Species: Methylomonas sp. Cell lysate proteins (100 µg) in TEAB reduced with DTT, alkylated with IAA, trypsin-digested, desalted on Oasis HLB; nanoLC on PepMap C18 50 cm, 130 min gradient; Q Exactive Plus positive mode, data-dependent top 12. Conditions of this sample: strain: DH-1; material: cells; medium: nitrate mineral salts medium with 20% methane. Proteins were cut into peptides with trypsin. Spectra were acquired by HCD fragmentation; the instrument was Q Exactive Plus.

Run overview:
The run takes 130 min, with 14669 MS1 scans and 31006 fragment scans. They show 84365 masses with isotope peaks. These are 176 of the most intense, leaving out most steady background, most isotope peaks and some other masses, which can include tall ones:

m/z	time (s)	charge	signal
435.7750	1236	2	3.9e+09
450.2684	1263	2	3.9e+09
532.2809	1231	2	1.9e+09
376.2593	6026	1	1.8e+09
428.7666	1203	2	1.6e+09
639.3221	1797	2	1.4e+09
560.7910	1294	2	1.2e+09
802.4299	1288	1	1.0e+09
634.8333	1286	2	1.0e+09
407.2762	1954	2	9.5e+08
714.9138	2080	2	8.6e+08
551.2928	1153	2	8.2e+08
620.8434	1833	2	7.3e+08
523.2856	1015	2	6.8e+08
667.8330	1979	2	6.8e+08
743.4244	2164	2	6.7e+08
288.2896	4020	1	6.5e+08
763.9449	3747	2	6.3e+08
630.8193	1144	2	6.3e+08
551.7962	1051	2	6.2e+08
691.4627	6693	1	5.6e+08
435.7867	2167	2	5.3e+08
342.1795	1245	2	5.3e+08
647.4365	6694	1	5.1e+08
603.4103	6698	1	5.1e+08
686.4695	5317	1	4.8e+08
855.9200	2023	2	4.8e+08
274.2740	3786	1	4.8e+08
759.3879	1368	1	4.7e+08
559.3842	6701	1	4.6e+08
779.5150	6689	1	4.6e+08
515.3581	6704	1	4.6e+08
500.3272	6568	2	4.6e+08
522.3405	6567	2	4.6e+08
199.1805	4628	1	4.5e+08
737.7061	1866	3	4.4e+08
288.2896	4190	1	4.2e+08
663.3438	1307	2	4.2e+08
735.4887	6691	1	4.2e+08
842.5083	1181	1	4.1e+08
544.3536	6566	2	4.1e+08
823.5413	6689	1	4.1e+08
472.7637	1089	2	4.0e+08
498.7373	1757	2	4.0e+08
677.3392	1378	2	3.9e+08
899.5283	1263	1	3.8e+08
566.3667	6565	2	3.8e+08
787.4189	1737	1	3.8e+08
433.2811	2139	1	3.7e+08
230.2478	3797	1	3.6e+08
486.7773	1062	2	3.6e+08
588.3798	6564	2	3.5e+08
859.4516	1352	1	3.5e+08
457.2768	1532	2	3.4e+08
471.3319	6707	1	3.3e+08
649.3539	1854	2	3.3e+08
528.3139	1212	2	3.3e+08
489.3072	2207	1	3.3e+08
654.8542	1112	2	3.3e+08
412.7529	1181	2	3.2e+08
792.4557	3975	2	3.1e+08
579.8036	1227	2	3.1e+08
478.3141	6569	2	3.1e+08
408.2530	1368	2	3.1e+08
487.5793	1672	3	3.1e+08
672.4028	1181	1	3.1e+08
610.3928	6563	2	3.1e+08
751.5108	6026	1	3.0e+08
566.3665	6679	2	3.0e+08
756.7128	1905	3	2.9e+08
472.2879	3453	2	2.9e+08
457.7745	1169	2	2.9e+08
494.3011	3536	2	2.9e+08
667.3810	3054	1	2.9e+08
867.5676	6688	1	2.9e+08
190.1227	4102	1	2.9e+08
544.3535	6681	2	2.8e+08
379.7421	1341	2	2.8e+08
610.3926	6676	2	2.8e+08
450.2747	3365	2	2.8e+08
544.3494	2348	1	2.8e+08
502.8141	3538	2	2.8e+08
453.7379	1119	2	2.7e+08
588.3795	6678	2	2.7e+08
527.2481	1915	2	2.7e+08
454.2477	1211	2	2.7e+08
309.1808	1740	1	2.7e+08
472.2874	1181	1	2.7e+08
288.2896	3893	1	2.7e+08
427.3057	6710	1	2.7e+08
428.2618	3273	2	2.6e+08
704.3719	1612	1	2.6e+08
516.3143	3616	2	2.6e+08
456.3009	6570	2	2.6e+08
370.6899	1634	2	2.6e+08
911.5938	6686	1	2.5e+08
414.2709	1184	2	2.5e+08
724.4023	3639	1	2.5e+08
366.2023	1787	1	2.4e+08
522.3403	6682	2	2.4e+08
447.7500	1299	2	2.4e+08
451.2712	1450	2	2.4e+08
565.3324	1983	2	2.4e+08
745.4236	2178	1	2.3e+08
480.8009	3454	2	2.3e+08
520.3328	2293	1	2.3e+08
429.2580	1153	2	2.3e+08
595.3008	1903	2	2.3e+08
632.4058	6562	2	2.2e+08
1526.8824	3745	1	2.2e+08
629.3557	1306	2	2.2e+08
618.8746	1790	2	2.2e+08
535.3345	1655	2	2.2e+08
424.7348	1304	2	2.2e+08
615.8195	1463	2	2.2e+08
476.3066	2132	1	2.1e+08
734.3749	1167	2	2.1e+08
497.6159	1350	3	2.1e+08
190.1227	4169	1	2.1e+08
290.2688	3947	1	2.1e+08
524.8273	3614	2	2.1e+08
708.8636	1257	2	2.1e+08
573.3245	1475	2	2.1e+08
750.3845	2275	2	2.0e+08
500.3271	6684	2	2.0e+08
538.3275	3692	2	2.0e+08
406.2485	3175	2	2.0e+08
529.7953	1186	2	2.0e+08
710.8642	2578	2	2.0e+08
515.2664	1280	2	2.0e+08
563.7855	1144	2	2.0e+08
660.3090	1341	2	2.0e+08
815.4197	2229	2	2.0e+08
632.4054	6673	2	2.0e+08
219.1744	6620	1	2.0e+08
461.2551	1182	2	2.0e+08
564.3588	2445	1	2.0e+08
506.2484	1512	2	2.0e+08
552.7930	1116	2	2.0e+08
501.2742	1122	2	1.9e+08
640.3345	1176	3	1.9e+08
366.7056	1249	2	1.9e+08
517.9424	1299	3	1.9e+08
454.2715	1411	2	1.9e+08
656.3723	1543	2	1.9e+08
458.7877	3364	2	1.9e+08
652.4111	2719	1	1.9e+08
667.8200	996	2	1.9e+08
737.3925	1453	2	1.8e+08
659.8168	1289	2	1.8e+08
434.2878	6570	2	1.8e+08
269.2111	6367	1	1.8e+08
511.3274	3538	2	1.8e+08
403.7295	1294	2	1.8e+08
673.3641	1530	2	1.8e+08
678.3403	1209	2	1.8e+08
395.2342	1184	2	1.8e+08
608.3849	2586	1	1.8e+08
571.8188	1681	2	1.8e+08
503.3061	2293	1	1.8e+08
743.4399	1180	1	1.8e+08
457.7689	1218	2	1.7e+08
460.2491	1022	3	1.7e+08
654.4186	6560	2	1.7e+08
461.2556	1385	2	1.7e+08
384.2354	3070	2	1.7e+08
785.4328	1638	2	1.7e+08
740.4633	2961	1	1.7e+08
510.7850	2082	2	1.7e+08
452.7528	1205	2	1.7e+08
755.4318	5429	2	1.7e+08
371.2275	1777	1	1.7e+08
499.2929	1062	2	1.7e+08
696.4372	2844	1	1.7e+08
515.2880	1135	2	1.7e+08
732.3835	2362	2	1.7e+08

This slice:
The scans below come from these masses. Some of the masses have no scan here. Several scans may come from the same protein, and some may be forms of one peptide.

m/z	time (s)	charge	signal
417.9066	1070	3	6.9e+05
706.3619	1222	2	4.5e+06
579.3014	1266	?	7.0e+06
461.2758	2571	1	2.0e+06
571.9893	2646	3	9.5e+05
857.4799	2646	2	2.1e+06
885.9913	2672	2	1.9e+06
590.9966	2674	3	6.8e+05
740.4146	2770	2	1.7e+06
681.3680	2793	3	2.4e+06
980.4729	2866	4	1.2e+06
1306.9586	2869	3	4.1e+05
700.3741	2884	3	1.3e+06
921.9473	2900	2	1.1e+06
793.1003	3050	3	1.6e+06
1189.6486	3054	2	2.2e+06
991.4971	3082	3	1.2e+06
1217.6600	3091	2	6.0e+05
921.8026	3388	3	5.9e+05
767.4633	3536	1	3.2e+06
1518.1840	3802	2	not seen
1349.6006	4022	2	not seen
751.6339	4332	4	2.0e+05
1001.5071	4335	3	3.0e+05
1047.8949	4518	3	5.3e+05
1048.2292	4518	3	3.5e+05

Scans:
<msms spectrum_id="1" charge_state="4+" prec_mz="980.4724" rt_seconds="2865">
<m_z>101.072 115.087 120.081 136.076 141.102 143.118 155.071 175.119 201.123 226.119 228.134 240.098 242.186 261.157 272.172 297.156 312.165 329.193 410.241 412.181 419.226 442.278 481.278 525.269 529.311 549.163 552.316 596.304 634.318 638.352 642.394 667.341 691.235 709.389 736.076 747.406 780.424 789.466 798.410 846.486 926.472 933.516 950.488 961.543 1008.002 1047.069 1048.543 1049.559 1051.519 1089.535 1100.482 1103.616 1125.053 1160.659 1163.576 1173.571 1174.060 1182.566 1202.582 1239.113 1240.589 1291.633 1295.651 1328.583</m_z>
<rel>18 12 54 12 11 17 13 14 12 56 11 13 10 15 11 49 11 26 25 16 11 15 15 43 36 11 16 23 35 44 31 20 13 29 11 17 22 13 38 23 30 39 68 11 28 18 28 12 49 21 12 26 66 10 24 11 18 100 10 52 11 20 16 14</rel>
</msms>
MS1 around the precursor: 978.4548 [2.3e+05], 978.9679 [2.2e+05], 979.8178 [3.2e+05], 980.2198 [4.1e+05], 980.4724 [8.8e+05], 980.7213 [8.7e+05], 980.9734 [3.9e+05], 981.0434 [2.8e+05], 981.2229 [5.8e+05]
Peptide: IDPQALAASC(cam)DGELLDFSDGRPQAVQDDSGFLSLGPR at M+1 - 99%
Fragment annotation:
imm(Q)	101.072
imm(F)	120.081
y(1)	175.119
a(2)	201.123
PQ internal	226.119
VQ internal	228.134
y(2)	272.172
PQA internal	297.156
y(3)-NH3	312.165
y(3)	329.193
PQAL internal	410.241
DPQA internal	412.181
y(4)	442.278
PQALA internal	481.278
b(5)	525.269
y(5)	529.311
PQALAA internal	552.316
b(6)	638.352
y(6)	642.394
b(7)	709.389
b(8)	780.424
y(7)	789.466
y(8)	846.486
y(9)	933.516
y(18)++	950.488
y(19)++	1008.002
y(10)	1048.543
y(20)++	1051.519
y(21)++	1125.053
y(11)	1163.576
y(22)-H2O++	1173.571
y(22)-NH3++	1174.060
y(22)++	1182.566
y(23)++	1239.113
y(12)	1291.633
y(24)++	1295.651
b(13)	1328.583

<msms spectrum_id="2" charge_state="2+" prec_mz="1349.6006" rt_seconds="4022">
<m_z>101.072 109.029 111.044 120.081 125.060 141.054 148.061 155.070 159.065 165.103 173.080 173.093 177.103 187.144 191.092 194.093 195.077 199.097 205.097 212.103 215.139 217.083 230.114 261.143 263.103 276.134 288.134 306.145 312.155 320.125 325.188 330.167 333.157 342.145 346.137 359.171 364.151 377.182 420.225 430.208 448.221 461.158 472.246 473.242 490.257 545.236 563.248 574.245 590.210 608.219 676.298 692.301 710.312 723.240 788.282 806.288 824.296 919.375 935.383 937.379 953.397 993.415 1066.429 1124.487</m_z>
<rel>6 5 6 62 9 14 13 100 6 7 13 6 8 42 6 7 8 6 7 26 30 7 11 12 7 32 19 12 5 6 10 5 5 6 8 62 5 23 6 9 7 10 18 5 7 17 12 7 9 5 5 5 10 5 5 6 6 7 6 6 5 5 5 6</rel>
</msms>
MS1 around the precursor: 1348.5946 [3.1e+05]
Peptide: GFTAADFGDAGLSEEDFDTLFQTIE at M+2 - 90%
Fragment annotation:
imm(Q)	101.072
imm(F)	120.081
y(1)	148.061
a(2)	177.103
b(2)	205.097
y(2)	261.143
b(3)-H2O	288.134
b(3)	306.145
LSE-H2O internal	312.155
DFG internal	320.125
LSE internal	330.167
FDT-H2O internal	346.137
b(4)-H2O	359.171
FDT internal	364.151
b(4)	377.182
a(5)	420.225
b(5)-H2O	430.208
b(5)	448.221
y(4)-H2O	472.246
y(4)	490.257
b(6)-H2O	545.236
b(6)	563.248
b(7)-H2O	692.301
b(7)	710.312
b(10)-H2O	935.383
b(10)	953.397

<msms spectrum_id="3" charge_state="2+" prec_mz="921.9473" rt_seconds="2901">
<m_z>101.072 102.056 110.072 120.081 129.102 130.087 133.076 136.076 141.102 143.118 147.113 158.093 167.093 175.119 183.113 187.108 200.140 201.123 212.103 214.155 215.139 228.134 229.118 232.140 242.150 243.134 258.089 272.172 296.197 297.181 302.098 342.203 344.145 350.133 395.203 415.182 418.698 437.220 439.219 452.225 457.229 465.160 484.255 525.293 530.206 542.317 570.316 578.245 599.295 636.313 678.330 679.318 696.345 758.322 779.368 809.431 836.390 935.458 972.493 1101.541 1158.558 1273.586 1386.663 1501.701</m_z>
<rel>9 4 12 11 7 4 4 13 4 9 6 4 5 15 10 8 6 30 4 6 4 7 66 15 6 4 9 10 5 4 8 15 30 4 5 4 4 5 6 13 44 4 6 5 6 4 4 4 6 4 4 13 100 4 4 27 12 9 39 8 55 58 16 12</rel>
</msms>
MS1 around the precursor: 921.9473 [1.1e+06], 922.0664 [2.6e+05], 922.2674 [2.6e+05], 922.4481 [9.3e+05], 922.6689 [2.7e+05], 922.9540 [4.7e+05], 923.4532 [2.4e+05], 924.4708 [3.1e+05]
Peptide: LDLDIDGEYLPFGYGR - 99%
Fragment annotation:
imm(E)	102.056
imm(F)	120.081
imm(Y)	136.076
y(1)-NH3	158.093
y(1)	175.119
a(2)	201.123
b(2)	229.118
y(2)	232.140
DGE internal	302.098
b(3)	342.203
DLD internal	344.145
GEY internal	350.133
y(3)	395.203
IDGE internal	415.182
b(4)-H2O	439.219
y(4)	452.225
b(4)	457.229
DGEY internal	465.160
a(5)	542.317
b(5)	570.316
y(5)	599.295
y(6)-NH3	679.318
y(6)	696.345
y(7)	809.431
y(8)	972.493
y(9)	1101.541
y(10)	1158.558
y(11)	1273.586
y(12)	1386.663
y(13)	1501.701

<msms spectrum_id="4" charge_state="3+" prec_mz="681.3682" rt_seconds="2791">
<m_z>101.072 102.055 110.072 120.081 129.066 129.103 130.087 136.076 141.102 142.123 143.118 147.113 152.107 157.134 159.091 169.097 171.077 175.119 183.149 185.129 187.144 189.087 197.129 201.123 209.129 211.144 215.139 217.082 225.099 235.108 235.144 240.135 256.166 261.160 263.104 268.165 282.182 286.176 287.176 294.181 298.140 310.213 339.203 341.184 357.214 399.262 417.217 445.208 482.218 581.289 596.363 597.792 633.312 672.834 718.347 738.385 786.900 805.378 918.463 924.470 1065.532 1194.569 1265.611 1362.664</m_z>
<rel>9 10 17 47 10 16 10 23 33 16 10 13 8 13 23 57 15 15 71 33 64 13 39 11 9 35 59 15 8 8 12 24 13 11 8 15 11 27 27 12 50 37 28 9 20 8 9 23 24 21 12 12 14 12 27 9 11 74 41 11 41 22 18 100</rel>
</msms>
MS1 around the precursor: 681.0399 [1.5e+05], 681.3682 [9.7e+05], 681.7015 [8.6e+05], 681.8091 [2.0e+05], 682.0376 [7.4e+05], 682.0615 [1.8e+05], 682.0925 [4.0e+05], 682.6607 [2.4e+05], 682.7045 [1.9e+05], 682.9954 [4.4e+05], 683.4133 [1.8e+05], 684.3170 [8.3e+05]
Peptide: LTIAAPLPAEFLSHVC(cam)FR - 99%
Fragment annotation:
imm(E)	102.055
imm(H)	110.072
imm(F)	120.081
AP-CO internal	141.102
IA-CO internal	157.134
AP internal	169.097
y(1)	175.119
PL-CO internal	183.149
IA internal	185.129
a(2)	187.144
b(2)-H2O	197.129
LS internal	201.123
PL internal	211.144
b(2)	215.139
SH internal	225.099
AAP internal	240.135
IAA internal	256.166
FL internal	261.160
TIA-H2O internal	268.165
APL internal	282.182
TIA internal	286.176
PAE internal	298.140
b(3)-H2O	310.213
TIAA internal	357.214
b(4)	399.262
PAEF internal	445.208
y(3)	482.218
y(4)	581.289
y(9)++	597.792
y(10)++	633.312
y(11)-H2O++	672.834
y(5)	718.347
y(12)++	738.385
y(13)++	786.900
y(6)	805.378
y(7)	918.463
y(8)	1065.532
y(9)	1194.569
y(10)	1265.611
y(11)	1362.664

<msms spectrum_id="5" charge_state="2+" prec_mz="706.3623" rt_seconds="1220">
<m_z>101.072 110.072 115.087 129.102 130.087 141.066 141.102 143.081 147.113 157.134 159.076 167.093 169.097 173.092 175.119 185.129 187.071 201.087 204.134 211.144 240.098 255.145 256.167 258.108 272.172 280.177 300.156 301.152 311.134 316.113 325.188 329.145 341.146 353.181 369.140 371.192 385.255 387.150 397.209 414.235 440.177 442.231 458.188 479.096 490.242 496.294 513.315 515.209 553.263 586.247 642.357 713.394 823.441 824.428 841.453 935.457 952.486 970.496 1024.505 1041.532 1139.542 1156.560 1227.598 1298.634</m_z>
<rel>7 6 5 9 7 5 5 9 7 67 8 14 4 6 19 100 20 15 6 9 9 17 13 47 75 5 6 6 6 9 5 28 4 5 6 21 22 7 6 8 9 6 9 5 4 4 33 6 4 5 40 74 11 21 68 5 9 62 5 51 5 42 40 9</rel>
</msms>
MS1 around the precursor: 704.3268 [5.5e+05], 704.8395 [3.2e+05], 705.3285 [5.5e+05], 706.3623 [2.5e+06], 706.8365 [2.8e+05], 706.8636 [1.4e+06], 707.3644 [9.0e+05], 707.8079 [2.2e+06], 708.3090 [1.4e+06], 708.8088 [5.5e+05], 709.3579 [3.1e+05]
Peptide: LAADAEQAEQLPR - 99%
Fragment annotation:
imm(Q)	101.072
AA-CO internal	115.087
AA internal	143.081
a(2)	157.134
AD-CO internal	159.076
AE-CO internal	173.092
y(1)	175.119
b(2)	185.129
AD internal	187.071
AE internal	201.087
LP internal	211.144
EQ-H2O internal	240.098
y(2)-NH3	255.145
b(3)	256.167
EQ internal	258.108
y(2)	272.172
AEQ-H2O internal	311.134
DAE internal	316.113
AEQ internal	329.145
b(4)-H2O	353.181
b(4)	371.192
y(3)	385.255
ADAE internal	387.150
a(5)	414.235
b(5)	442.231
EQAE internal	458.188
y(4)	513.315
b(6)-H2O	553.263
y(5)	642.357
y(6)	713.394
y(7)-H2O	823.441
y(7)-NH3	824.428
y(7)	841.453
y(8)-H2O	952.486
y(8)	970.496
y(9)-NH3	1024.505
y(9)	1041.532
y(10)-NH3	1139.542
y(10)	1156.560
y(11)	1227.598
y(12)	1298.634

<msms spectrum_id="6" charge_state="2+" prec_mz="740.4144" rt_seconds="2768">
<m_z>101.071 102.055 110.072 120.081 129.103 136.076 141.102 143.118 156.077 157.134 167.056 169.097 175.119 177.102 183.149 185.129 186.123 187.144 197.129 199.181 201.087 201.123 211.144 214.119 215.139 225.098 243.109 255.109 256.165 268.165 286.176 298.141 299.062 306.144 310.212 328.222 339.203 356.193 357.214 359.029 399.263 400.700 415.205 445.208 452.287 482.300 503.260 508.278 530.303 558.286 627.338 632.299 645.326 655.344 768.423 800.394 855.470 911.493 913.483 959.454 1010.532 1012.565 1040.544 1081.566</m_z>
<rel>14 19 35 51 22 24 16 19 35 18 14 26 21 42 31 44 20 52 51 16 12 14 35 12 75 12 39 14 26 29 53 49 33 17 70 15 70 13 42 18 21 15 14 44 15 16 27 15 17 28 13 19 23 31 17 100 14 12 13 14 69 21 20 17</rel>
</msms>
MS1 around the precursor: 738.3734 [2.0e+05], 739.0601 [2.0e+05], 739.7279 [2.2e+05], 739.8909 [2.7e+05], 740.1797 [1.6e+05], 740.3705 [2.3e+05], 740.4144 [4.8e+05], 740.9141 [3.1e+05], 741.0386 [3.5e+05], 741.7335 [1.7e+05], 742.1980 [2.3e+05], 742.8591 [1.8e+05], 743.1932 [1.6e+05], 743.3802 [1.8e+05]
Relative to scan 4, this peptide measures about 562.27 Da lighter. The peaks in common include scan 4's b(2) and b(4). Moved by the same mass: scan 4's y(5) to 156.077 (y(1) here), y(6) to 243.109 (y(2) here), y(7) to 356.193 (y(3) here), y(8) to 503.260 (y(4) here), y(9) to 632.299 (y(5) here).
Peptide: LTIAAPLPAEFLSH - 99%
Fragment annotation:
imm(E)	102.055
imm(H)	110.072
imm(F)	120.081
AP-CO internal	141.102
y(1)	156.077
IA-CO internal	157.134
AP internal	169.097
PL-CO internal	183.149
IA internal	185.129
a(2)	187.144
b(2)-H2O	197.129
AE internal	201.087
LS internal	201.123
PL internal	211.144
b(2)	215.139
y(2)-H2O	225.098
y(2)	243.109
IAA internal	256.165
TIA-H2O internal	268.165
TIA internal	286.176
PAE internal	298.141
b(3)-H2O	310.212
b(3)	328.222
y(3)	356.193
TIAA internal	357.214
b(4)	399.263
y(7)++	400.700
PAEF internal	445.208
b(5)-H2O	452.287
y(4)	503.260
PLPAE internal	508.278
y(5)	632.299
PAEFLS internal	645.326
PLPAEF internal	655.344
y(7)	800.394
y(8)	913.483
y(9)	1010.532
y(10)	1081.566

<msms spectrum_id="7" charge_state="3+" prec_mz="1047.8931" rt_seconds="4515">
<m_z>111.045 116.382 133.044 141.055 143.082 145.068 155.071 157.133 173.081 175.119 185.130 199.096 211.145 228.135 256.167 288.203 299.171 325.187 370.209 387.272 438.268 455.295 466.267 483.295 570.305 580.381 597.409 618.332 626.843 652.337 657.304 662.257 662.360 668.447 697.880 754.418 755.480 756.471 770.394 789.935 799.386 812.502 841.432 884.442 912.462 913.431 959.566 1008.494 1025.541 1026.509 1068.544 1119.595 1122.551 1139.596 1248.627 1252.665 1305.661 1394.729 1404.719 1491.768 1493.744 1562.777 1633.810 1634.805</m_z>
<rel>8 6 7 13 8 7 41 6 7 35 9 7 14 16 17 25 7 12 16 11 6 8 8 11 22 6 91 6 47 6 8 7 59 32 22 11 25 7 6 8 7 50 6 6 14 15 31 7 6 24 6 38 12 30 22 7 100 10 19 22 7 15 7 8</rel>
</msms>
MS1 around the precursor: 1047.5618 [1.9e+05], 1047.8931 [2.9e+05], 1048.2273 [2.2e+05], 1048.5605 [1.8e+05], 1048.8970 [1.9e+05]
Peptide: AALNLDAEDLLLAALAASVGEC(cam)FGSAPLVLR at M+1 - 99%
Fragment annotation:
imm(C(cam))	133.044
b(2)	143.082
AL-CO internal	157.133
y(1)	175.119
AL internal	185.130
PL internal	211.145
LN internal	228.135
b(3)	256.167
y(2)	288.203
ALN internal	299.171
b(4)	370.209
y(3)	387.272
a(5)	455.295
b(5)-NH3	466.267
b(5)	483.295
y(5)-NH3	580.381
y(5)	597.409
b(7)-NH3	652.337
y(6)	668.447
y(7)	755.480
y(8)	812.502
b(9)	913.431
y(9)	959.566
b(10)-H2O	1008.494
b(10)	1026.509
y(10)	1119.595
b(11)-NH3	1122.551
b(11)	1139.596
y(11)	1248.627
b(12)	1252.665
y(12)	1305.661
b(14)	1394.729
y(13)	1404.719
y(14)	1491.768
y(15)	1562.777
y(16)	1633.810
y(16) isotope	1634.805

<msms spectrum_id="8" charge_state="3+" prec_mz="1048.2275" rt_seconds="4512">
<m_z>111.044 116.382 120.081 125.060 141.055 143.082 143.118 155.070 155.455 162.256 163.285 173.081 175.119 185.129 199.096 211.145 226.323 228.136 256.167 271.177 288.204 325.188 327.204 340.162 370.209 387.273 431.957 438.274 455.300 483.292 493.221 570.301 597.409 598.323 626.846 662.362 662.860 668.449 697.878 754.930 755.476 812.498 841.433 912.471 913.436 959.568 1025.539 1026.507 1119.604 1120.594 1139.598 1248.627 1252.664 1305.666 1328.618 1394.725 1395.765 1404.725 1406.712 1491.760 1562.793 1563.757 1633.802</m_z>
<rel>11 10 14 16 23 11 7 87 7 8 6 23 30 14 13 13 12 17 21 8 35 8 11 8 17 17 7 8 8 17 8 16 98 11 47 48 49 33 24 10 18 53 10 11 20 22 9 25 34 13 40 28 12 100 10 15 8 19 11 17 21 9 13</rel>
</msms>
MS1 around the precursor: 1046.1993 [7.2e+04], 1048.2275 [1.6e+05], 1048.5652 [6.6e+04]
Peptide: AALNLDAEDLLLAALAASVGEC(cam)FGSAPLVLR at M+2 - 99%
Fragment annotation:
imm(F)	120.081
b(2)	143.082
y(1)	175.119
AL internal	185.129
PL internal	211.145
LN internal	228.136
b(3)	256.167
y(2)-NH3	271.177
y(2)	288.204
AALA internal	327.204
b(4)	370.209
y(3)	387.273
a(5)	455.300
b(5)	483.292
y(5)	597.409
b(6)	598.323
y(6)	668.449
y(7)	755.476
y(8)	812.498
b(9)	913.436
y(9)	959.568
b(10)	1026.507
y(10)	1119.604
b(11)	1139.598
y(11)	1248.627
b(12)	1252.664
y(12)	1305.666
b(14)	1394.725
y(13)	1404.725
y(14)	1491.760
y(15)	1562.793

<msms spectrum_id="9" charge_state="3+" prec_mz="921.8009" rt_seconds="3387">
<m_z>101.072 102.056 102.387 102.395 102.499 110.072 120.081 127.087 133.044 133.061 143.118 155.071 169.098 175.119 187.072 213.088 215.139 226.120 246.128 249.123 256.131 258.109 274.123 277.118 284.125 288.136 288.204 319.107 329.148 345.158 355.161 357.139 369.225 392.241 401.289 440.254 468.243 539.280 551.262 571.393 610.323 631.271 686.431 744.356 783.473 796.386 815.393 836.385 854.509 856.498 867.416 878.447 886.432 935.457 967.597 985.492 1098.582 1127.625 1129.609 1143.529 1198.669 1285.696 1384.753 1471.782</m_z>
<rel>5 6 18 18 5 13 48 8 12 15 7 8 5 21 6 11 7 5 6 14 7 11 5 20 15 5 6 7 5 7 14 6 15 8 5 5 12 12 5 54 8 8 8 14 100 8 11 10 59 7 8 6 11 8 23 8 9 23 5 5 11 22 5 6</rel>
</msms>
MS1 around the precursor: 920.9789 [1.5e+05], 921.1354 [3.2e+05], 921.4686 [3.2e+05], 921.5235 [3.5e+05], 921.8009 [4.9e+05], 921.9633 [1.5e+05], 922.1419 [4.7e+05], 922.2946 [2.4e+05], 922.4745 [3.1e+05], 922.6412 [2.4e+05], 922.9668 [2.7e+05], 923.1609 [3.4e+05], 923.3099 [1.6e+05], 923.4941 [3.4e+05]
Peptide: FEPDAALAAGEAFSVSAC(cam)LAPDGLLLR at M+2 - 99%
Fragment annotation:
imm(E)	102.056
imm(F)	120.081
imm(C(cam))	133.044
AP internal	169.098
y(1)	175.119
DA internal	187.072
PD internal	213.088
C(cam)L-CO internal	246.128
a(2)	249.123
DAA internal	258.109
C(cam)L internal	274.123
b(2)	277.118
PDA internal	284.125
y(2)	288.204
SAC(cam) internal	319.107
AAGE internal	329.148
AC(cam)L internal	345.158
PDAA internal	355.161
y(7)++	392.241
y(3)	401.289
PDAAL internal	468.243
PDAALA internal	539.280
y(5)	571.393
b(6)	631.271
b(7)	744.356
y(7)	783.473
b(8)	815.393
y(8)	854.509
b(9)	886.432
y(9)	967.597
y(10)	1127.625
b(12)	1143.529
y(11)	1198.669
y(12)	1285.696
y(13)	1384.753
y(14)	1471.782

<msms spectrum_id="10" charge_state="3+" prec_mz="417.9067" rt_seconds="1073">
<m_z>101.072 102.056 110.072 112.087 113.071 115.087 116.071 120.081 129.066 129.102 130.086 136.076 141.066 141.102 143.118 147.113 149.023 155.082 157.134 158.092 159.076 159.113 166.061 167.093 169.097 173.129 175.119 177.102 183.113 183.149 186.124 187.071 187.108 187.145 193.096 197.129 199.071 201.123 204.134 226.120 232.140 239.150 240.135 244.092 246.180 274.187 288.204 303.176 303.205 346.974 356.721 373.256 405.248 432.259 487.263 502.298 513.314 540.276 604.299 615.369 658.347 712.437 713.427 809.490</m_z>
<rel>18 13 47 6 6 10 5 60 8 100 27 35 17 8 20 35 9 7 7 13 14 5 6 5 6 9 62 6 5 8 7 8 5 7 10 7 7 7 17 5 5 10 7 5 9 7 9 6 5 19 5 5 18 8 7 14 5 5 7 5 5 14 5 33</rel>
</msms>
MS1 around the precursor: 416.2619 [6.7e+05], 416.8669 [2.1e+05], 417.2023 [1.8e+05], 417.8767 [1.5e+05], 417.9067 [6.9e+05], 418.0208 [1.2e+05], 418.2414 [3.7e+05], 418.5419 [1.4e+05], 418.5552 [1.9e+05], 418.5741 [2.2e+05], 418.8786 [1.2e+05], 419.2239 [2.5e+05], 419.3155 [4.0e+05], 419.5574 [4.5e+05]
Peptide: ADQKPPLEVVR - 99%
Fragment annotation:
imm(Q)	101.072
imm(E)	102.056
imm(R-NH3)	112.087
y(1)-NH3	158.092
a(2)	159.076
y(1)	175.119
b(2)	187.071
y(2)	274.187
y(6)++	356.721
y(3)	373.256
y(7)++	405.248
y(4)	502.298
b(5)	540.276
y(6)	712.437
y(7)	809.490

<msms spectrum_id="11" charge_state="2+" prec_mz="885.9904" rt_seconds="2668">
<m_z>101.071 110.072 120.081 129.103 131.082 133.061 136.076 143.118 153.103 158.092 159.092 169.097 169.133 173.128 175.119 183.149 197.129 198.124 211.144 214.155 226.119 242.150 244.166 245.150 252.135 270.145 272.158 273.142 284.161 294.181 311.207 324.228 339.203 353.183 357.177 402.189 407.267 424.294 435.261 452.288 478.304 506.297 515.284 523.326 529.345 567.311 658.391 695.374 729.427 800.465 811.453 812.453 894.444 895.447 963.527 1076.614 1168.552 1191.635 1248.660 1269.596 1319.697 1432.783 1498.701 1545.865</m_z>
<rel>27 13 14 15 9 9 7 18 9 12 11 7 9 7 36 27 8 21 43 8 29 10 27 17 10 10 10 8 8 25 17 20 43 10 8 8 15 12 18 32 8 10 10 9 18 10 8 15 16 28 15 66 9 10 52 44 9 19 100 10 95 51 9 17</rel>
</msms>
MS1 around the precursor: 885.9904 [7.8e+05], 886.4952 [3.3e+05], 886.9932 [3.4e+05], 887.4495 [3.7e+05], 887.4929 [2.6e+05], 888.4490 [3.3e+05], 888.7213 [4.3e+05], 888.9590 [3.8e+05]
Peptide: (cam)-APLLAGDIYAAELAVAR - 65% / something unlisted - 35%
Fragment annotation:
a(1)	101.071
imm(Y)	136.076
y(1)-NH3	158.092
y(1)	175.119
PL-CO internal	183.149
a(2)	198.124
PL internal	211.144
b(2)	226.119
LAG internal	242.150
a(3)	311.207
PLL internal	324.228
b(3)	339.203
LAGD internal	357.177
a(4)	424.294
b(4)	452.288
b(5)	523.326
y(5)	529.345
PLLAGD internal	567.311
y(6)	658.391
b(7)	695.374
y(7)	729.427
y(8)	800.465
y(9)	963.527
y(10)	1076.614
y(11)	1191.635
y(12)	1248.660
y(13)	1319.697
y(14)	1432.783
y(15)	1545.865

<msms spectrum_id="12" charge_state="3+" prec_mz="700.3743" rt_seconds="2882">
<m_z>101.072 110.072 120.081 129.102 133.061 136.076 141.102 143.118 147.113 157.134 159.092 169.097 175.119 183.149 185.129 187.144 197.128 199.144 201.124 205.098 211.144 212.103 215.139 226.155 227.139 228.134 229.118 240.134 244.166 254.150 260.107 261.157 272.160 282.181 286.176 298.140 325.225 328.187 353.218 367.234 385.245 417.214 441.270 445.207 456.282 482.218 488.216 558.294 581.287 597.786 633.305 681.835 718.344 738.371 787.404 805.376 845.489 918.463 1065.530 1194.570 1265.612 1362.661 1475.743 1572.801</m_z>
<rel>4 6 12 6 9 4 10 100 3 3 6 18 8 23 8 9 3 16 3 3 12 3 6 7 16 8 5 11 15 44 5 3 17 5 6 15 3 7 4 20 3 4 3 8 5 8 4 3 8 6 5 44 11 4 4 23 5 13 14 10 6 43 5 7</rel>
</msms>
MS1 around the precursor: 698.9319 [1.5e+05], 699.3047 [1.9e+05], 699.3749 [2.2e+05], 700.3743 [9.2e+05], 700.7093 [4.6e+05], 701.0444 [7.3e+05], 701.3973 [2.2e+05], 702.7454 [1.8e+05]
Compared with scan 4, this peptide measures about 57.02 Da heavier. The peaks in common include that scan's y(7), y(8), y(9), y(9)++, y(10), y(10)++, y(11) and y(12)++. Moved by the same mass: that scan's b(2) to 272.160, b(4) to 456.282.
Peptide: (cam)-LTIAAPLPAEFLSHVC(cam)FR - 75% / something unlisted - 25%
Fragment annotation:
imm(H)	110.072
imm(F)	120.081
AP-CO internal	141.102
a(1)	143.118
IA-CO internal	157.134
AP internal	169.097
y(1)	175.119
PL-CO internal	183.149
IA internal	185.129
TI-CO internal	187.144
TI-H2O internal	197.128
LS internal	201.124
PL internal	211.144
TI internal	215.139
AAP internal	240.134
a(2)	244.166
b(2)-H2O	254.150
VC(cam) internal	260.107
FL internal	261.157
b(2)	272.160
APL internal	282.181
TIA internal	286.176
PAE internal	298.140
IAAP internal	353.218
b(3)-H2O	367.234
b(3)	385.245
PAEF internal	445.207
b(4)	456.282
y(3)	482.218
PAEFL internal	558.294
y(4)	581.287
y(9)++	597.786
y(10)++	633.305
y(11)++	681.835
y(5)	718.344
y(12)++	738.371
y(6)	805.376
y(7)	918.463
y(8)	1065.530
y(9)	1194.570
y(10)	1265.612
y(11)	1362.661
y(12)	1475.743
y(13)	1572.801

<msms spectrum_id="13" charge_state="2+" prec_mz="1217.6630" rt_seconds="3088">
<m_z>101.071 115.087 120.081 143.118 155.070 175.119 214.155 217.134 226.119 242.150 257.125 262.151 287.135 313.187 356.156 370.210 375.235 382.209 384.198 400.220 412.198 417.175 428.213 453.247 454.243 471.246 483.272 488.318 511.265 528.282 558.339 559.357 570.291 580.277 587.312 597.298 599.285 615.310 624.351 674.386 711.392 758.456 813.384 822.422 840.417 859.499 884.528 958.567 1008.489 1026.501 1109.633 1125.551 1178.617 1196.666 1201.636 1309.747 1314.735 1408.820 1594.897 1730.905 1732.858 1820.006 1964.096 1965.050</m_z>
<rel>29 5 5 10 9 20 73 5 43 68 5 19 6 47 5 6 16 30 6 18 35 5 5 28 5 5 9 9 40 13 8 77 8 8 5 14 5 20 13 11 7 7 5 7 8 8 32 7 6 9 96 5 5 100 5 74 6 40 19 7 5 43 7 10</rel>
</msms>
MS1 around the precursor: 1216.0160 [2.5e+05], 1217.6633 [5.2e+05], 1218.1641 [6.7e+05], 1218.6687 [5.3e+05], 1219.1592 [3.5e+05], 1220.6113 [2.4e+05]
Peptide: (cam)-ALASAGSPQWVISPQPLDALLSR - 70% / something unlisted - 30%
Fragment annotation:
a(1)	101.071
y(1)	175.119
a(2)	214.155
PQ internal	226.119
b(2)	242.150
y(2)	262.151
ASAG internal	287.135
b(3)	313.187
y(3)	375.235
b(4)-H2O	382.209
b(4)	400.220
PQW internal	412.198
b(5)-H2O	453.247
y(4)	488.318
PQWV internal	511.265
b(6)	528.282
y(5)	559.357
a(7)	587.312
b(7)-H2O	597.298
b(7)	615.310
PQWVI internal	624.351
y(6)	674.386
b(9)	840.417
y(8)	884.528
b(10)-H2O	1008.489
b(10)	1026.501
y(10)	1109.633
y(11)	1196.666
y(12)	1309.747
y(13)	1408.820
y(14)	1594.897
y(16)	1820.006

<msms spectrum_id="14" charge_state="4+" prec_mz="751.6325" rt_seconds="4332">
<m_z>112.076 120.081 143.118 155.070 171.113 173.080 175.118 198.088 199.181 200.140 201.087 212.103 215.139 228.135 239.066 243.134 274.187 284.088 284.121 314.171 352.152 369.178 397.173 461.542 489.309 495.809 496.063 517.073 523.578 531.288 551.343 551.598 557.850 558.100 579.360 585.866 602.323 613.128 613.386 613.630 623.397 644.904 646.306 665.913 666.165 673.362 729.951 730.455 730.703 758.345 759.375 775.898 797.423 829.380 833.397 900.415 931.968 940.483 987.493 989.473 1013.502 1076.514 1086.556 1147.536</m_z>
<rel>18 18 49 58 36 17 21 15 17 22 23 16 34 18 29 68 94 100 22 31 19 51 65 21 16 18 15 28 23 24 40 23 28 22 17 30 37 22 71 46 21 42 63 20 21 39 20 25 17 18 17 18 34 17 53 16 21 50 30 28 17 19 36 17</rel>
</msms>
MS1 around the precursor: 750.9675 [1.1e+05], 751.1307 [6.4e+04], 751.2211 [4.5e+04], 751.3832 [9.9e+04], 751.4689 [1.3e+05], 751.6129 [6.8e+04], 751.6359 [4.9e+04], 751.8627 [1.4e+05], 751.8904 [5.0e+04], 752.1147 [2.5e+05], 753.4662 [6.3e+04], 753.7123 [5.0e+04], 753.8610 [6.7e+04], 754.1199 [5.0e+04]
Peptide: GGPADAAAFAALLEQSLSLAASGVC(cam)AAAADVR at M+2 - 90%
Fragment annotation:
imm(F)	120.081
y(1)	175.118
b(3)	212.103
y(2)	274.187
PAD internal	284.121
y(5)	531.288
y(6)	602.323
y(7)	673.362
b(9)	758.345
b(10)	829.380
y(8)	833.397
b(11)	900.415
y(10)	989.473
b(12)	1013.502
y(11)	1076.514
y(12)	1147.536

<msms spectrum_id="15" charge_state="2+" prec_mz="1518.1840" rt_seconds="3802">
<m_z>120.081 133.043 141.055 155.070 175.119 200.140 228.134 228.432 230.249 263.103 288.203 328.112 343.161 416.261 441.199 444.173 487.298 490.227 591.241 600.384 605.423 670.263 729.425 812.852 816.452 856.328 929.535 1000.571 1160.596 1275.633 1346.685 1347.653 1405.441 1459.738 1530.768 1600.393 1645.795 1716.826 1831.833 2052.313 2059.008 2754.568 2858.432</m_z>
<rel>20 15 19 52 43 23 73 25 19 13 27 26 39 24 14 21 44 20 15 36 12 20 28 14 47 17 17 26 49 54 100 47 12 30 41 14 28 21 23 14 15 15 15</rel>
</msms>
Peptide: NLDFC(cam)PDDLNDADAIADC(cam)ALSELAQLR - 99%
Fragment annotation:
imm(F)	120.081
imm(C(cam))	133.043
y(1)	175.119
a(2)	200.140
b(2)	228.134
DF internal	263.103
y(2)	288.203
PDD internal	328.112
b(3)	343.161
y(3)	416.261
PDDL internal	441.199
y(4)	487.298
b(4)	490.227
y(5)	600.384
PDDLND internal	670.263
y(6)	729.425
y(7)	816.452
y(8)	929.535
y(9)	1000.571
y(10)	1160.596
y(11)	1275.633
y(12)	1346.685
y(13)	1459.738
y(14)	1530.768
y(15)	1645.795
y(16)	1716.826
y(19)	2059.008

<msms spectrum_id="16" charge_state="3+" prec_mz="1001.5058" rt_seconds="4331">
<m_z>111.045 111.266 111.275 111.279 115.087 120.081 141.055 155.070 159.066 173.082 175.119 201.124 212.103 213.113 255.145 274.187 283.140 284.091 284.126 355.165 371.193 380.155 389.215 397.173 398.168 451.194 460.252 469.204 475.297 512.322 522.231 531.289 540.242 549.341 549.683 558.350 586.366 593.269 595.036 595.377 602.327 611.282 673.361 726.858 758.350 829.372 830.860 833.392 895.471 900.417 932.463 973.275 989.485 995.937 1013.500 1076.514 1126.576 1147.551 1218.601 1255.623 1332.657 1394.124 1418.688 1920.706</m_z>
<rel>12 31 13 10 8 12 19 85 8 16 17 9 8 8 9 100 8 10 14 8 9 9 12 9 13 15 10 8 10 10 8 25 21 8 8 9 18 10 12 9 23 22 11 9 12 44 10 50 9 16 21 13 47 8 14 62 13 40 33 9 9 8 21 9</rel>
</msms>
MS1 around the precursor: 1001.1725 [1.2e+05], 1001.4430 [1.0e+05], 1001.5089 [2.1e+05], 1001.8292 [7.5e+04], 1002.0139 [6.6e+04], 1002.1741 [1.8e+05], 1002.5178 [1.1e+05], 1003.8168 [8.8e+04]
Peptide: GGPADAAAFAALLEQSLSLAASGVC(cam)AAAADVR at M+1 - 98%
Fragment annotation:
imm(F)	120.081
y(1)	175.119
SL internal	201.124
b(3)	212.103
a(4)	255.145
y(2)	274.187
b(4)	283.140
PAD internal	284.126
PADA internal	355.165
LEQ internal	371.193
b(5)-H2O	380.155
y(3)	389.215
b(5)	398.168
b(6)-H2O	451.194
y(4)	460.252
b(6)	469.204
b(7)-H2O	522.231
y(5)	531.289
b(7)	540.242
b(8)-H2O	593.269
y(6)	602.327
b(8)	611.282
y(7)	673.361
b(9)	758.350
y(8)	833.392
b(11)	900.417
y(9)	932.463
y(10)	989.485
b(12)	1013.500
y(11)	1076.514
y(12)	1147.551
y(13)	1218.601
b(14)	1255.623

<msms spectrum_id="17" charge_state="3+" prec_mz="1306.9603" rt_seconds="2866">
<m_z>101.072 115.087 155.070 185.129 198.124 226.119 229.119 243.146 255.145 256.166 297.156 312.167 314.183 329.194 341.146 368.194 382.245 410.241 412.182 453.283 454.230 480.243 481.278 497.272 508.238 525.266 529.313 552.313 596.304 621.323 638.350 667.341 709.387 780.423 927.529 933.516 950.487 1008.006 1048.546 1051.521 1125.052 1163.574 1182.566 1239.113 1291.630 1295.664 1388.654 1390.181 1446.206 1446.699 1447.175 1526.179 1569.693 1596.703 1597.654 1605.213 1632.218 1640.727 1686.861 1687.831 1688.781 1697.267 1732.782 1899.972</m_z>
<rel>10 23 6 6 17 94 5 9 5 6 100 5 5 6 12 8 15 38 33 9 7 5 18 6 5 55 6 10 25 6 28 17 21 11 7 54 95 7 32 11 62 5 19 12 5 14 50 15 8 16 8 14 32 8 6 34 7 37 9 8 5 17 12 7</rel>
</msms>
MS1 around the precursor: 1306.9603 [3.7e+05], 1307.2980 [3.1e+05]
Peptide: IDPQALAASC(cam)DGELLDFSDGRPQAVQDDSGFLSLGPR at M+1 - 99%
Fragment annotation:
imm(Q)	101.072
AL internal	185.129
PQ-CO internal	198.124
PQ internal	226.119
b(2)	229.119
y(2)-NH3	255.145
ALA internal	256.166
PQA internal	297.156
y(3)-NH3	312.167
y(3)	329.194
DPQ internal	341.146
PQAL internal	410.241
DPQA internal	412.182
b(4)	454.230
PQALA internal	481.278
a(5)	497.272
b(5)-NH3	508.238
b(5)	525.266
y(5)	529.313
PQALAA internal	552.313
b(6)-NH3	621.323
b(6)	638.350
b(7)	709.387
b(8)	780.423
y(9)	933.516
y(18)++	950.487
y(19)++	1008.006
y(10)	1048.546
y(20)++	1051.521
y(21)++	1125.052
y(11)	1163.574
y(22)++	1182.566
y(23)++	1239.113
y(12)	1291.630
y(24)++	1295.664
y(27)++	1446.206
y(27)++ isotope	1446.699
y(16)	1686.861
y(32)-NH3++	1688.781
y(18)	1899.972

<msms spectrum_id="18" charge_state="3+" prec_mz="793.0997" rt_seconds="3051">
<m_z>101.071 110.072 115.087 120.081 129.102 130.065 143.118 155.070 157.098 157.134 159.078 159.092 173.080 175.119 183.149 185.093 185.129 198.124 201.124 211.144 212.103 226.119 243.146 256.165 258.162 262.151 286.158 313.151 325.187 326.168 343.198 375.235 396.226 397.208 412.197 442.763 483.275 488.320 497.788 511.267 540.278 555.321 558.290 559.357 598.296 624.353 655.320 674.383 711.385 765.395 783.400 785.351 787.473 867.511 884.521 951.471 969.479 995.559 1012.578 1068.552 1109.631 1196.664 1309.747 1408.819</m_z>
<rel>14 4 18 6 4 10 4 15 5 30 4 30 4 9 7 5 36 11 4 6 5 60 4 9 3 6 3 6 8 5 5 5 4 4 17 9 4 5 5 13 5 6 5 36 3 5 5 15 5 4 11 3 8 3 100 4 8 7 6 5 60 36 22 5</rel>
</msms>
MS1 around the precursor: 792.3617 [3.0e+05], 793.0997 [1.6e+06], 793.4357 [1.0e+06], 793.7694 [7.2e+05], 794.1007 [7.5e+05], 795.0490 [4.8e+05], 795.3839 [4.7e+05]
Peptide: ALASAGSPQWVISPQPLDALLSR - 99%
Fragment annotation:
imm(Q)	101.071
SP-CO internal	157.098
a(2)	157.134
AS internal	159.078
imm(W)	159.092
y(1)	175.119
PL-CO internal	183.149
SP internal	185.093
b(2)	185.129
PQ-CO internal	198.124
IS internal	201.124
PL internal	211.144
PQ internal	226.119
b(3)	256.165
WV-CO internal	258.162
y(2)	262.151
WV internal	286.158
SPQ internal	313.151
b(4)-H2O	325.187
PLD internal	326.168
b(4)	343.198
y(3)	375.235
b(5)-H2O	396.226
PLDA internal	397.208
PQW internal	412.197
y(8)++	442.763
y(4)	488.320
y(9)-H2O++	497.788
PQWV internal	511.267
b(7)-H2O	540.278
y(10)++	555.321
b(7)	558.290
y(5)	559.357
PQWVI internal	624.353
y(6)	674.383
PQWVIS internal	711.385
b(9)-H2O	765.395
b(9)	783.400
y(7)	787.473
y(8)	884.521
b(10)-H2O	951.471
b(10)	969.479
y(9)-NH3	995.559
y(9)	1012.578
b(11)	1068.552
y(10)	1109.631
y(11)	1196.664
y(12)	1309.747
y(13)	1408.819

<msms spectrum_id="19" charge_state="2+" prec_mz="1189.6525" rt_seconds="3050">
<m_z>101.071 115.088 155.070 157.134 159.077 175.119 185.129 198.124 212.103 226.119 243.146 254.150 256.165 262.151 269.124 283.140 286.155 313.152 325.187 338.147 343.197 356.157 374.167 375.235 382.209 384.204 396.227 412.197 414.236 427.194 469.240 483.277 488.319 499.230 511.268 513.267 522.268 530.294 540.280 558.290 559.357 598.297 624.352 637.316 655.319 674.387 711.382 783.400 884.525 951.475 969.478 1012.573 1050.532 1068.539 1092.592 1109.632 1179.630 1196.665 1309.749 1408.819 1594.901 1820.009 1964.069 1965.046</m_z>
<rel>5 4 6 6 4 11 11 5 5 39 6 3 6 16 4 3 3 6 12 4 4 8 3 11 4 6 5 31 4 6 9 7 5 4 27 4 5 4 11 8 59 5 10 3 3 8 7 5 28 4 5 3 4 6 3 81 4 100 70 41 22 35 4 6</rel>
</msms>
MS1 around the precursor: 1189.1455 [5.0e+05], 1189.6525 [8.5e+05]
Peptide: ALASAGSPQWVISPQPLDALLSR at M+1 - 99%
Fragment annotation:
imm(Q)	101.071
a(2)	157.134
AS internal	159.077
y(1)	175.119
b(2)	185.129
PQ-CO internal	198.124
PQ internal	226.119
b(3)	256.165
y(2)	262.151
WV internal	286.155
SPQ internal	313.152
b(4)-H2O	325.187
b(4)	343.197
y(3)	375.235
b(5)-H2O	396.227
PQW internal	412.197
b(5)	414.236
y(4)	488.319
SPQW internal	499.230
PQWV internal	511.268
a(7)	530.294
b(7)-H2O	540.280
b(7)	558.290
y(5)	559.357
PQWVI internal	624.352
y(6)	674.387
PQWVIS internal	711.382
b(9)	783.400
y(8)	884.525
b(10)-H2O	951.475
b(10)	969.478
y(9)	1012.573
b(11)-H2O	1050.532
b(11)	1068.539
y(10)	1109.632
y(11)-NH3	1179.630
y(11)	1196.665
y(12)	1309.749
y(13)	1408.819
y(14)	1594.901
y(16)	1820.009
y(18)	1964.069

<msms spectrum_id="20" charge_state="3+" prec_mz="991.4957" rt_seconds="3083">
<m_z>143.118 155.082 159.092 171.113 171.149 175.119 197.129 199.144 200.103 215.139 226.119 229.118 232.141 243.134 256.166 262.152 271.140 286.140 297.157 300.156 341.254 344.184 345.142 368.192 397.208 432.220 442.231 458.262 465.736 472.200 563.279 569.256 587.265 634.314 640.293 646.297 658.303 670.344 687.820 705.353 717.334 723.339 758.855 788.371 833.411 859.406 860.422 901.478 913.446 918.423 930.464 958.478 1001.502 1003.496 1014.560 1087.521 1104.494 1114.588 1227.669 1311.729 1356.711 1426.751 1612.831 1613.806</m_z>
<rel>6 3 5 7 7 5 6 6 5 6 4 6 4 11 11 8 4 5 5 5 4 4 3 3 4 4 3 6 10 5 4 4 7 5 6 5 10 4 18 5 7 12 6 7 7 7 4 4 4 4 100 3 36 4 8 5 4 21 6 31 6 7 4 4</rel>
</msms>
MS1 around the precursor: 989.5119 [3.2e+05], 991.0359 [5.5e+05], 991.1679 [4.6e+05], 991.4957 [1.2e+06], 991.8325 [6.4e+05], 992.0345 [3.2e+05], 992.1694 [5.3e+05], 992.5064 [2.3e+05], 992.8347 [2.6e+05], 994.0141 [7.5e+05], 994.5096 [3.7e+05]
Peptide: IETAGDAPYWAQAAAVEILAPGAAAATESR at M+1 - 99%
Fragment annotation:
AV-CO internal	143.118
PG internal	155.082
imm(W)	159.092
AV internal	171.113
y(1)	175.119
AQ internal	200.103
a(2)	215.139
APG internal	226.119
VE internal	229.118
b(2)	243.134
y(2)	262.152
AQA internal	271.140
APGA internal	297.157
AVE internal	300.156
b(3)	344.184
TAGD internal	345.142
PGAAA internal	368.192
b(4)-H2O	397.208
y(10)++	465.736
y(5)	563.279
b(6)-H2O	569.256
b(6)	587.265
y(6)	634.314
b(7)-H2O	640.293
PYWAQ internal	646.297
b(7)	658.303
y(14)-NH3++	670.344
y(7)	705.353
PYWAQA internal	717.334
y(9)	833.411
y(10)-NH3	913.446
b(9)	918.423
y(10)	930.464
y(11)	1001.502
b(10)	1104.494
y(12)	1114.588
y(13)	1227.669
y(14)	1356.711

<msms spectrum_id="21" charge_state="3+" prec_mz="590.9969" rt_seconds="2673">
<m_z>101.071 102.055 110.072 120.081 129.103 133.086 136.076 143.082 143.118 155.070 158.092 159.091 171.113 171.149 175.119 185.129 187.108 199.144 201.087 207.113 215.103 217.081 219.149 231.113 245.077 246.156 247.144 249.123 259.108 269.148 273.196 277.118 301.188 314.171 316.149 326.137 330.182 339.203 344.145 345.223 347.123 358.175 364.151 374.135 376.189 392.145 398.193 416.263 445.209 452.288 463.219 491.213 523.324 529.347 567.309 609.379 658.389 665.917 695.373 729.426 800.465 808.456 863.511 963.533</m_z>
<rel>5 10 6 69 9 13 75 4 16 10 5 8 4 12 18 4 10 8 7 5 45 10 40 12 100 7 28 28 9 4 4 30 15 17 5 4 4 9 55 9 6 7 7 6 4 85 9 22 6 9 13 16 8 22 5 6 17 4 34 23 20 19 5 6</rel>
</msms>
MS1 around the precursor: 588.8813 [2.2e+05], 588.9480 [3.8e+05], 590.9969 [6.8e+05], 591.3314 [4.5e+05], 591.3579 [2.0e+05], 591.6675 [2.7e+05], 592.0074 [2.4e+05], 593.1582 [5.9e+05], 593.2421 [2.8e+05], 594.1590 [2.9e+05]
Peptide: (cam)-APLLAGDIYAAELAVAR - 70% / something unlisted - 30%
Fragment annotation:
a(1)	101.071
imm(E)	102.055
imm(Y)	136.076
y(1)-NH3	158.092
y(1)	175.119
y(2)	246.156
AEL internal	314.171
b(3)	339.203
y(3)	345.223
y(4)	416.263
b(4)	452.288
DIYA internal	463.219
b(5)	523.324
y(5)	529.347
y(6)	658.389
b(7)	695.373
y(7)	729.426
y(8)	800.465
b(8)	808.456
y(9)	963.533

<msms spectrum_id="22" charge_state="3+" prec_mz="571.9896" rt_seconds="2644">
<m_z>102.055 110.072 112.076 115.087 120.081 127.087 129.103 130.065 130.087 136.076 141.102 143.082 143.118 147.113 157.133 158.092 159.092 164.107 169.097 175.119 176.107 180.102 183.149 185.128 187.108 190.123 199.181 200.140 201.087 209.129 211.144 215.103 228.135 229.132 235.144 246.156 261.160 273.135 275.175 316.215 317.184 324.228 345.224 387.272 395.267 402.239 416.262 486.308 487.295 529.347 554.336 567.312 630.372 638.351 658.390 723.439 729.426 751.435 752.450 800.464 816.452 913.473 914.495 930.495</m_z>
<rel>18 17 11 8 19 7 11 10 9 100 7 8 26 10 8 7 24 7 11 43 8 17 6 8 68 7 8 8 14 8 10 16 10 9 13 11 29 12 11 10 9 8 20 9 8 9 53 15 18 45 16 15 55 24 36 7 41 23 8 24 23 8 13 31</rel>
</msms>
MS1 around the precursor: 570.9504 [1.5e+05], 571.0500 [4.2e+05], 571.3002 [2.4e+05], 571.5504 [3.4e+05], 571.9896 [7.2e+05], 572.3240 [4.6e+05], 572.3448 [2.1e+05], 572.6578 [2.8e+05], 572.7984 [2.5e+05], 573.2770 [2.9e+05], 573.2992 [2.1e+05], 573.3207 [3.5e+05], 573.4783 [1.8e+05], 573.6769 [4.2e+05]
Peptide: APLLAGDIYAAELAVAR - 99%
Fragment annotation:
imm(E)	102.055
AA-CO internal	115.087
imm(Y)	136.076
a(2)	141.102
AA internal	143.082
LA-CO internal	157.133
y(1)-NH3	158.092
b(2)	169.097
y(1)	175.119
PL-CO internal	183.149
LA internal	185.128
AE internal	201.087
PL internal	211.144
y(2)-NH3	229.132
y(2)	246.156
PLL internal	324.228
y(3)	345.224
b(4)	395.267
y(4)	416.262
y(5)	529.347
PLLAGD internal	567.312
b(7)	638.351
y(6)	658.390
a(8)	723.439
y(7)	729.426
b(8)	751.435
y(8)	800.464
b(9)	914.495

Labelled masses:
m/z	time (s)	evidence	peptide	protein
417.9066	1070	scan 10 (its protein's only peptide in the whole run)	ADQKPPLEVVR	Flagellar biosynthesis protein FlaG (A0A177NMQ2) (rests on one peptide)
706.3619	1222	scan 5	LAADAEQAEQLPR	Beta-ketoacyl synthase (A0AA91DAJ8)
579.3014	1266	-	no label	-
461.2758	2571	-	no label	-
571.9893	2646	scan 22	APLLAGDIYAAELAVAR	Beta-ketoacyl synthase (A0AA91DAJ8)
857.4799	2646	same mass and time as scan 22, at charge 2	APLLAGDIYAAELAVAR	Beta-ketoacyl synthase (A0AA91DAJ8)
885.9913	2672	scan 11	(cam)-APLLAGDIYAAELAVAR (uncertain)	Beta-ketoacyl synthase (A0AA91DAJ8), if the peptide is right
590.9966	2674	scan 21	(cam)-APLLAGDIYAAELAVAR (uncertain)	Beta-ketoacyl synthase (A0AA91DAJ8), if the peptide is right
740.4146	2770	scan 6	LTIAAPLPAEFLSH	Beta-ketoacyl synthase (A0AA91DAJ8)
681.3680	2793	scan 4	LTIAAPLPAEFLSHVC(cam)FR	Beta-ketoacyl synthase (A0AA91DAJ8)
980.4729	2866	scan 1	IDPQALAASC(cam)DGELLDFSDGRPQAVQDDSGFLSLGPR at M+1	Beta-ketoacyl synthase (A0AA91DAJ8)
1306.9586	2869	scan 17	IDPQALAASC(cam)DGELLDFSDGRPQAVQDDSGFLSLGPR at M+1	Beta-ketoacyl synthase (A0AA91DAJ8)
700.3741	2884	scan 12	(cam)-LTIAAPLPAEFLSHVC(cam)FR (uncertain)	Beta-ketoacyl synthase (A0AA91DAJ8), if the peptide is right
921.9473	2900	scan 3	LDLDIDGEYLPFGYGR	Beta-ketoacyl synthase (A0AA91DAJ8)
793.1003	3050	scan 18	ALASAGSPQWVISPQPLDALLSR	Beta-ketoacyl synthase (A0AA91DAJ8)
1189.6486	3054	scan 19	ALASAGSPQWVISPQPLDALLSR at M+1	Beta-ketoacyl synthase (A0AA91DAJ8)
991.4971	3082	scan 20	IETAGDAPYWAQAAAVEILAPGAAAATESR at M+1	Beta-ketoacyl synthase (A0AA91DAJ8)
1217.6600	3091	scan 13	(cam)-ALASAGSPQWVISPQPLDALLSR (uncertain)	Beta-ketoacyl synthase (A0AA91DAJ8), if the peptide is right
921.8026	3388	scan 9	FEPDAALAAGEAFSVSAC(cam)LAPDGLLLR at M+2	Beta-ketoacyl synthase (A0AA91DAJ8)
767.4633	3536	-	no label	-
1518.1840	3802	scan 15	NLDFC(cam)PDDLNDADAIADC(cam)ALSELAQLR	Beta-ketoacyl synthase (A0AA91DAJ8)
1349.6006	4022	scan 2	GFTAADFGDAGLSEEDFDTLFQTIE at M+2	Beta-ketoacyl synthase (A0AA91DAJ8)
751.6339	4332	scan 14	GGPADAAAFAALLEQSLSLAASGVC(cam)AAAADVR at M+2	Beta-ketoacyl synthase (A0AA91DAJ8)
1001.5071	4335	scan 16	GGPADAAAFAALLEQSLSLAASGVC(cam)AAAADVR at M+1	Beta-ketoacyl synthase (A0AA91DAJ8)
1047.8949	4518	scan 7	AALNLDAEDLLLAALAASVGEC(cam)FGSAPLVLR at M+1	Beta-ketoacyl synthase (A0AA91DAJ8)
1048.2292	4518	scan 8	AALNLDAEDLLLAALAASVGEC(cam)FGSAPLVLR at M+2	Beta-ketoacyl synthase (A0AA91DAJ8)

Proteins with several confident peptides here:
- Scans 1, 2, 3, 4, 5, 6, 7, 8, 9, 14, 15, 16, 17, 18, 19, 20 and 22: 13 peptides of Beta-ketoacyl synthase (A1356_02520, A0AA91DAJ8, Methylomonas koyamae). These scans cover residues 1094-1120, 1492-1545, 1598-1631, 1699-1721, 1880-1909, 1975-2006, 2020-2050, 2125-2164 and 2187-2211 of its 2211 residues. Scans 11, 12, 13 and 21 may belong here too.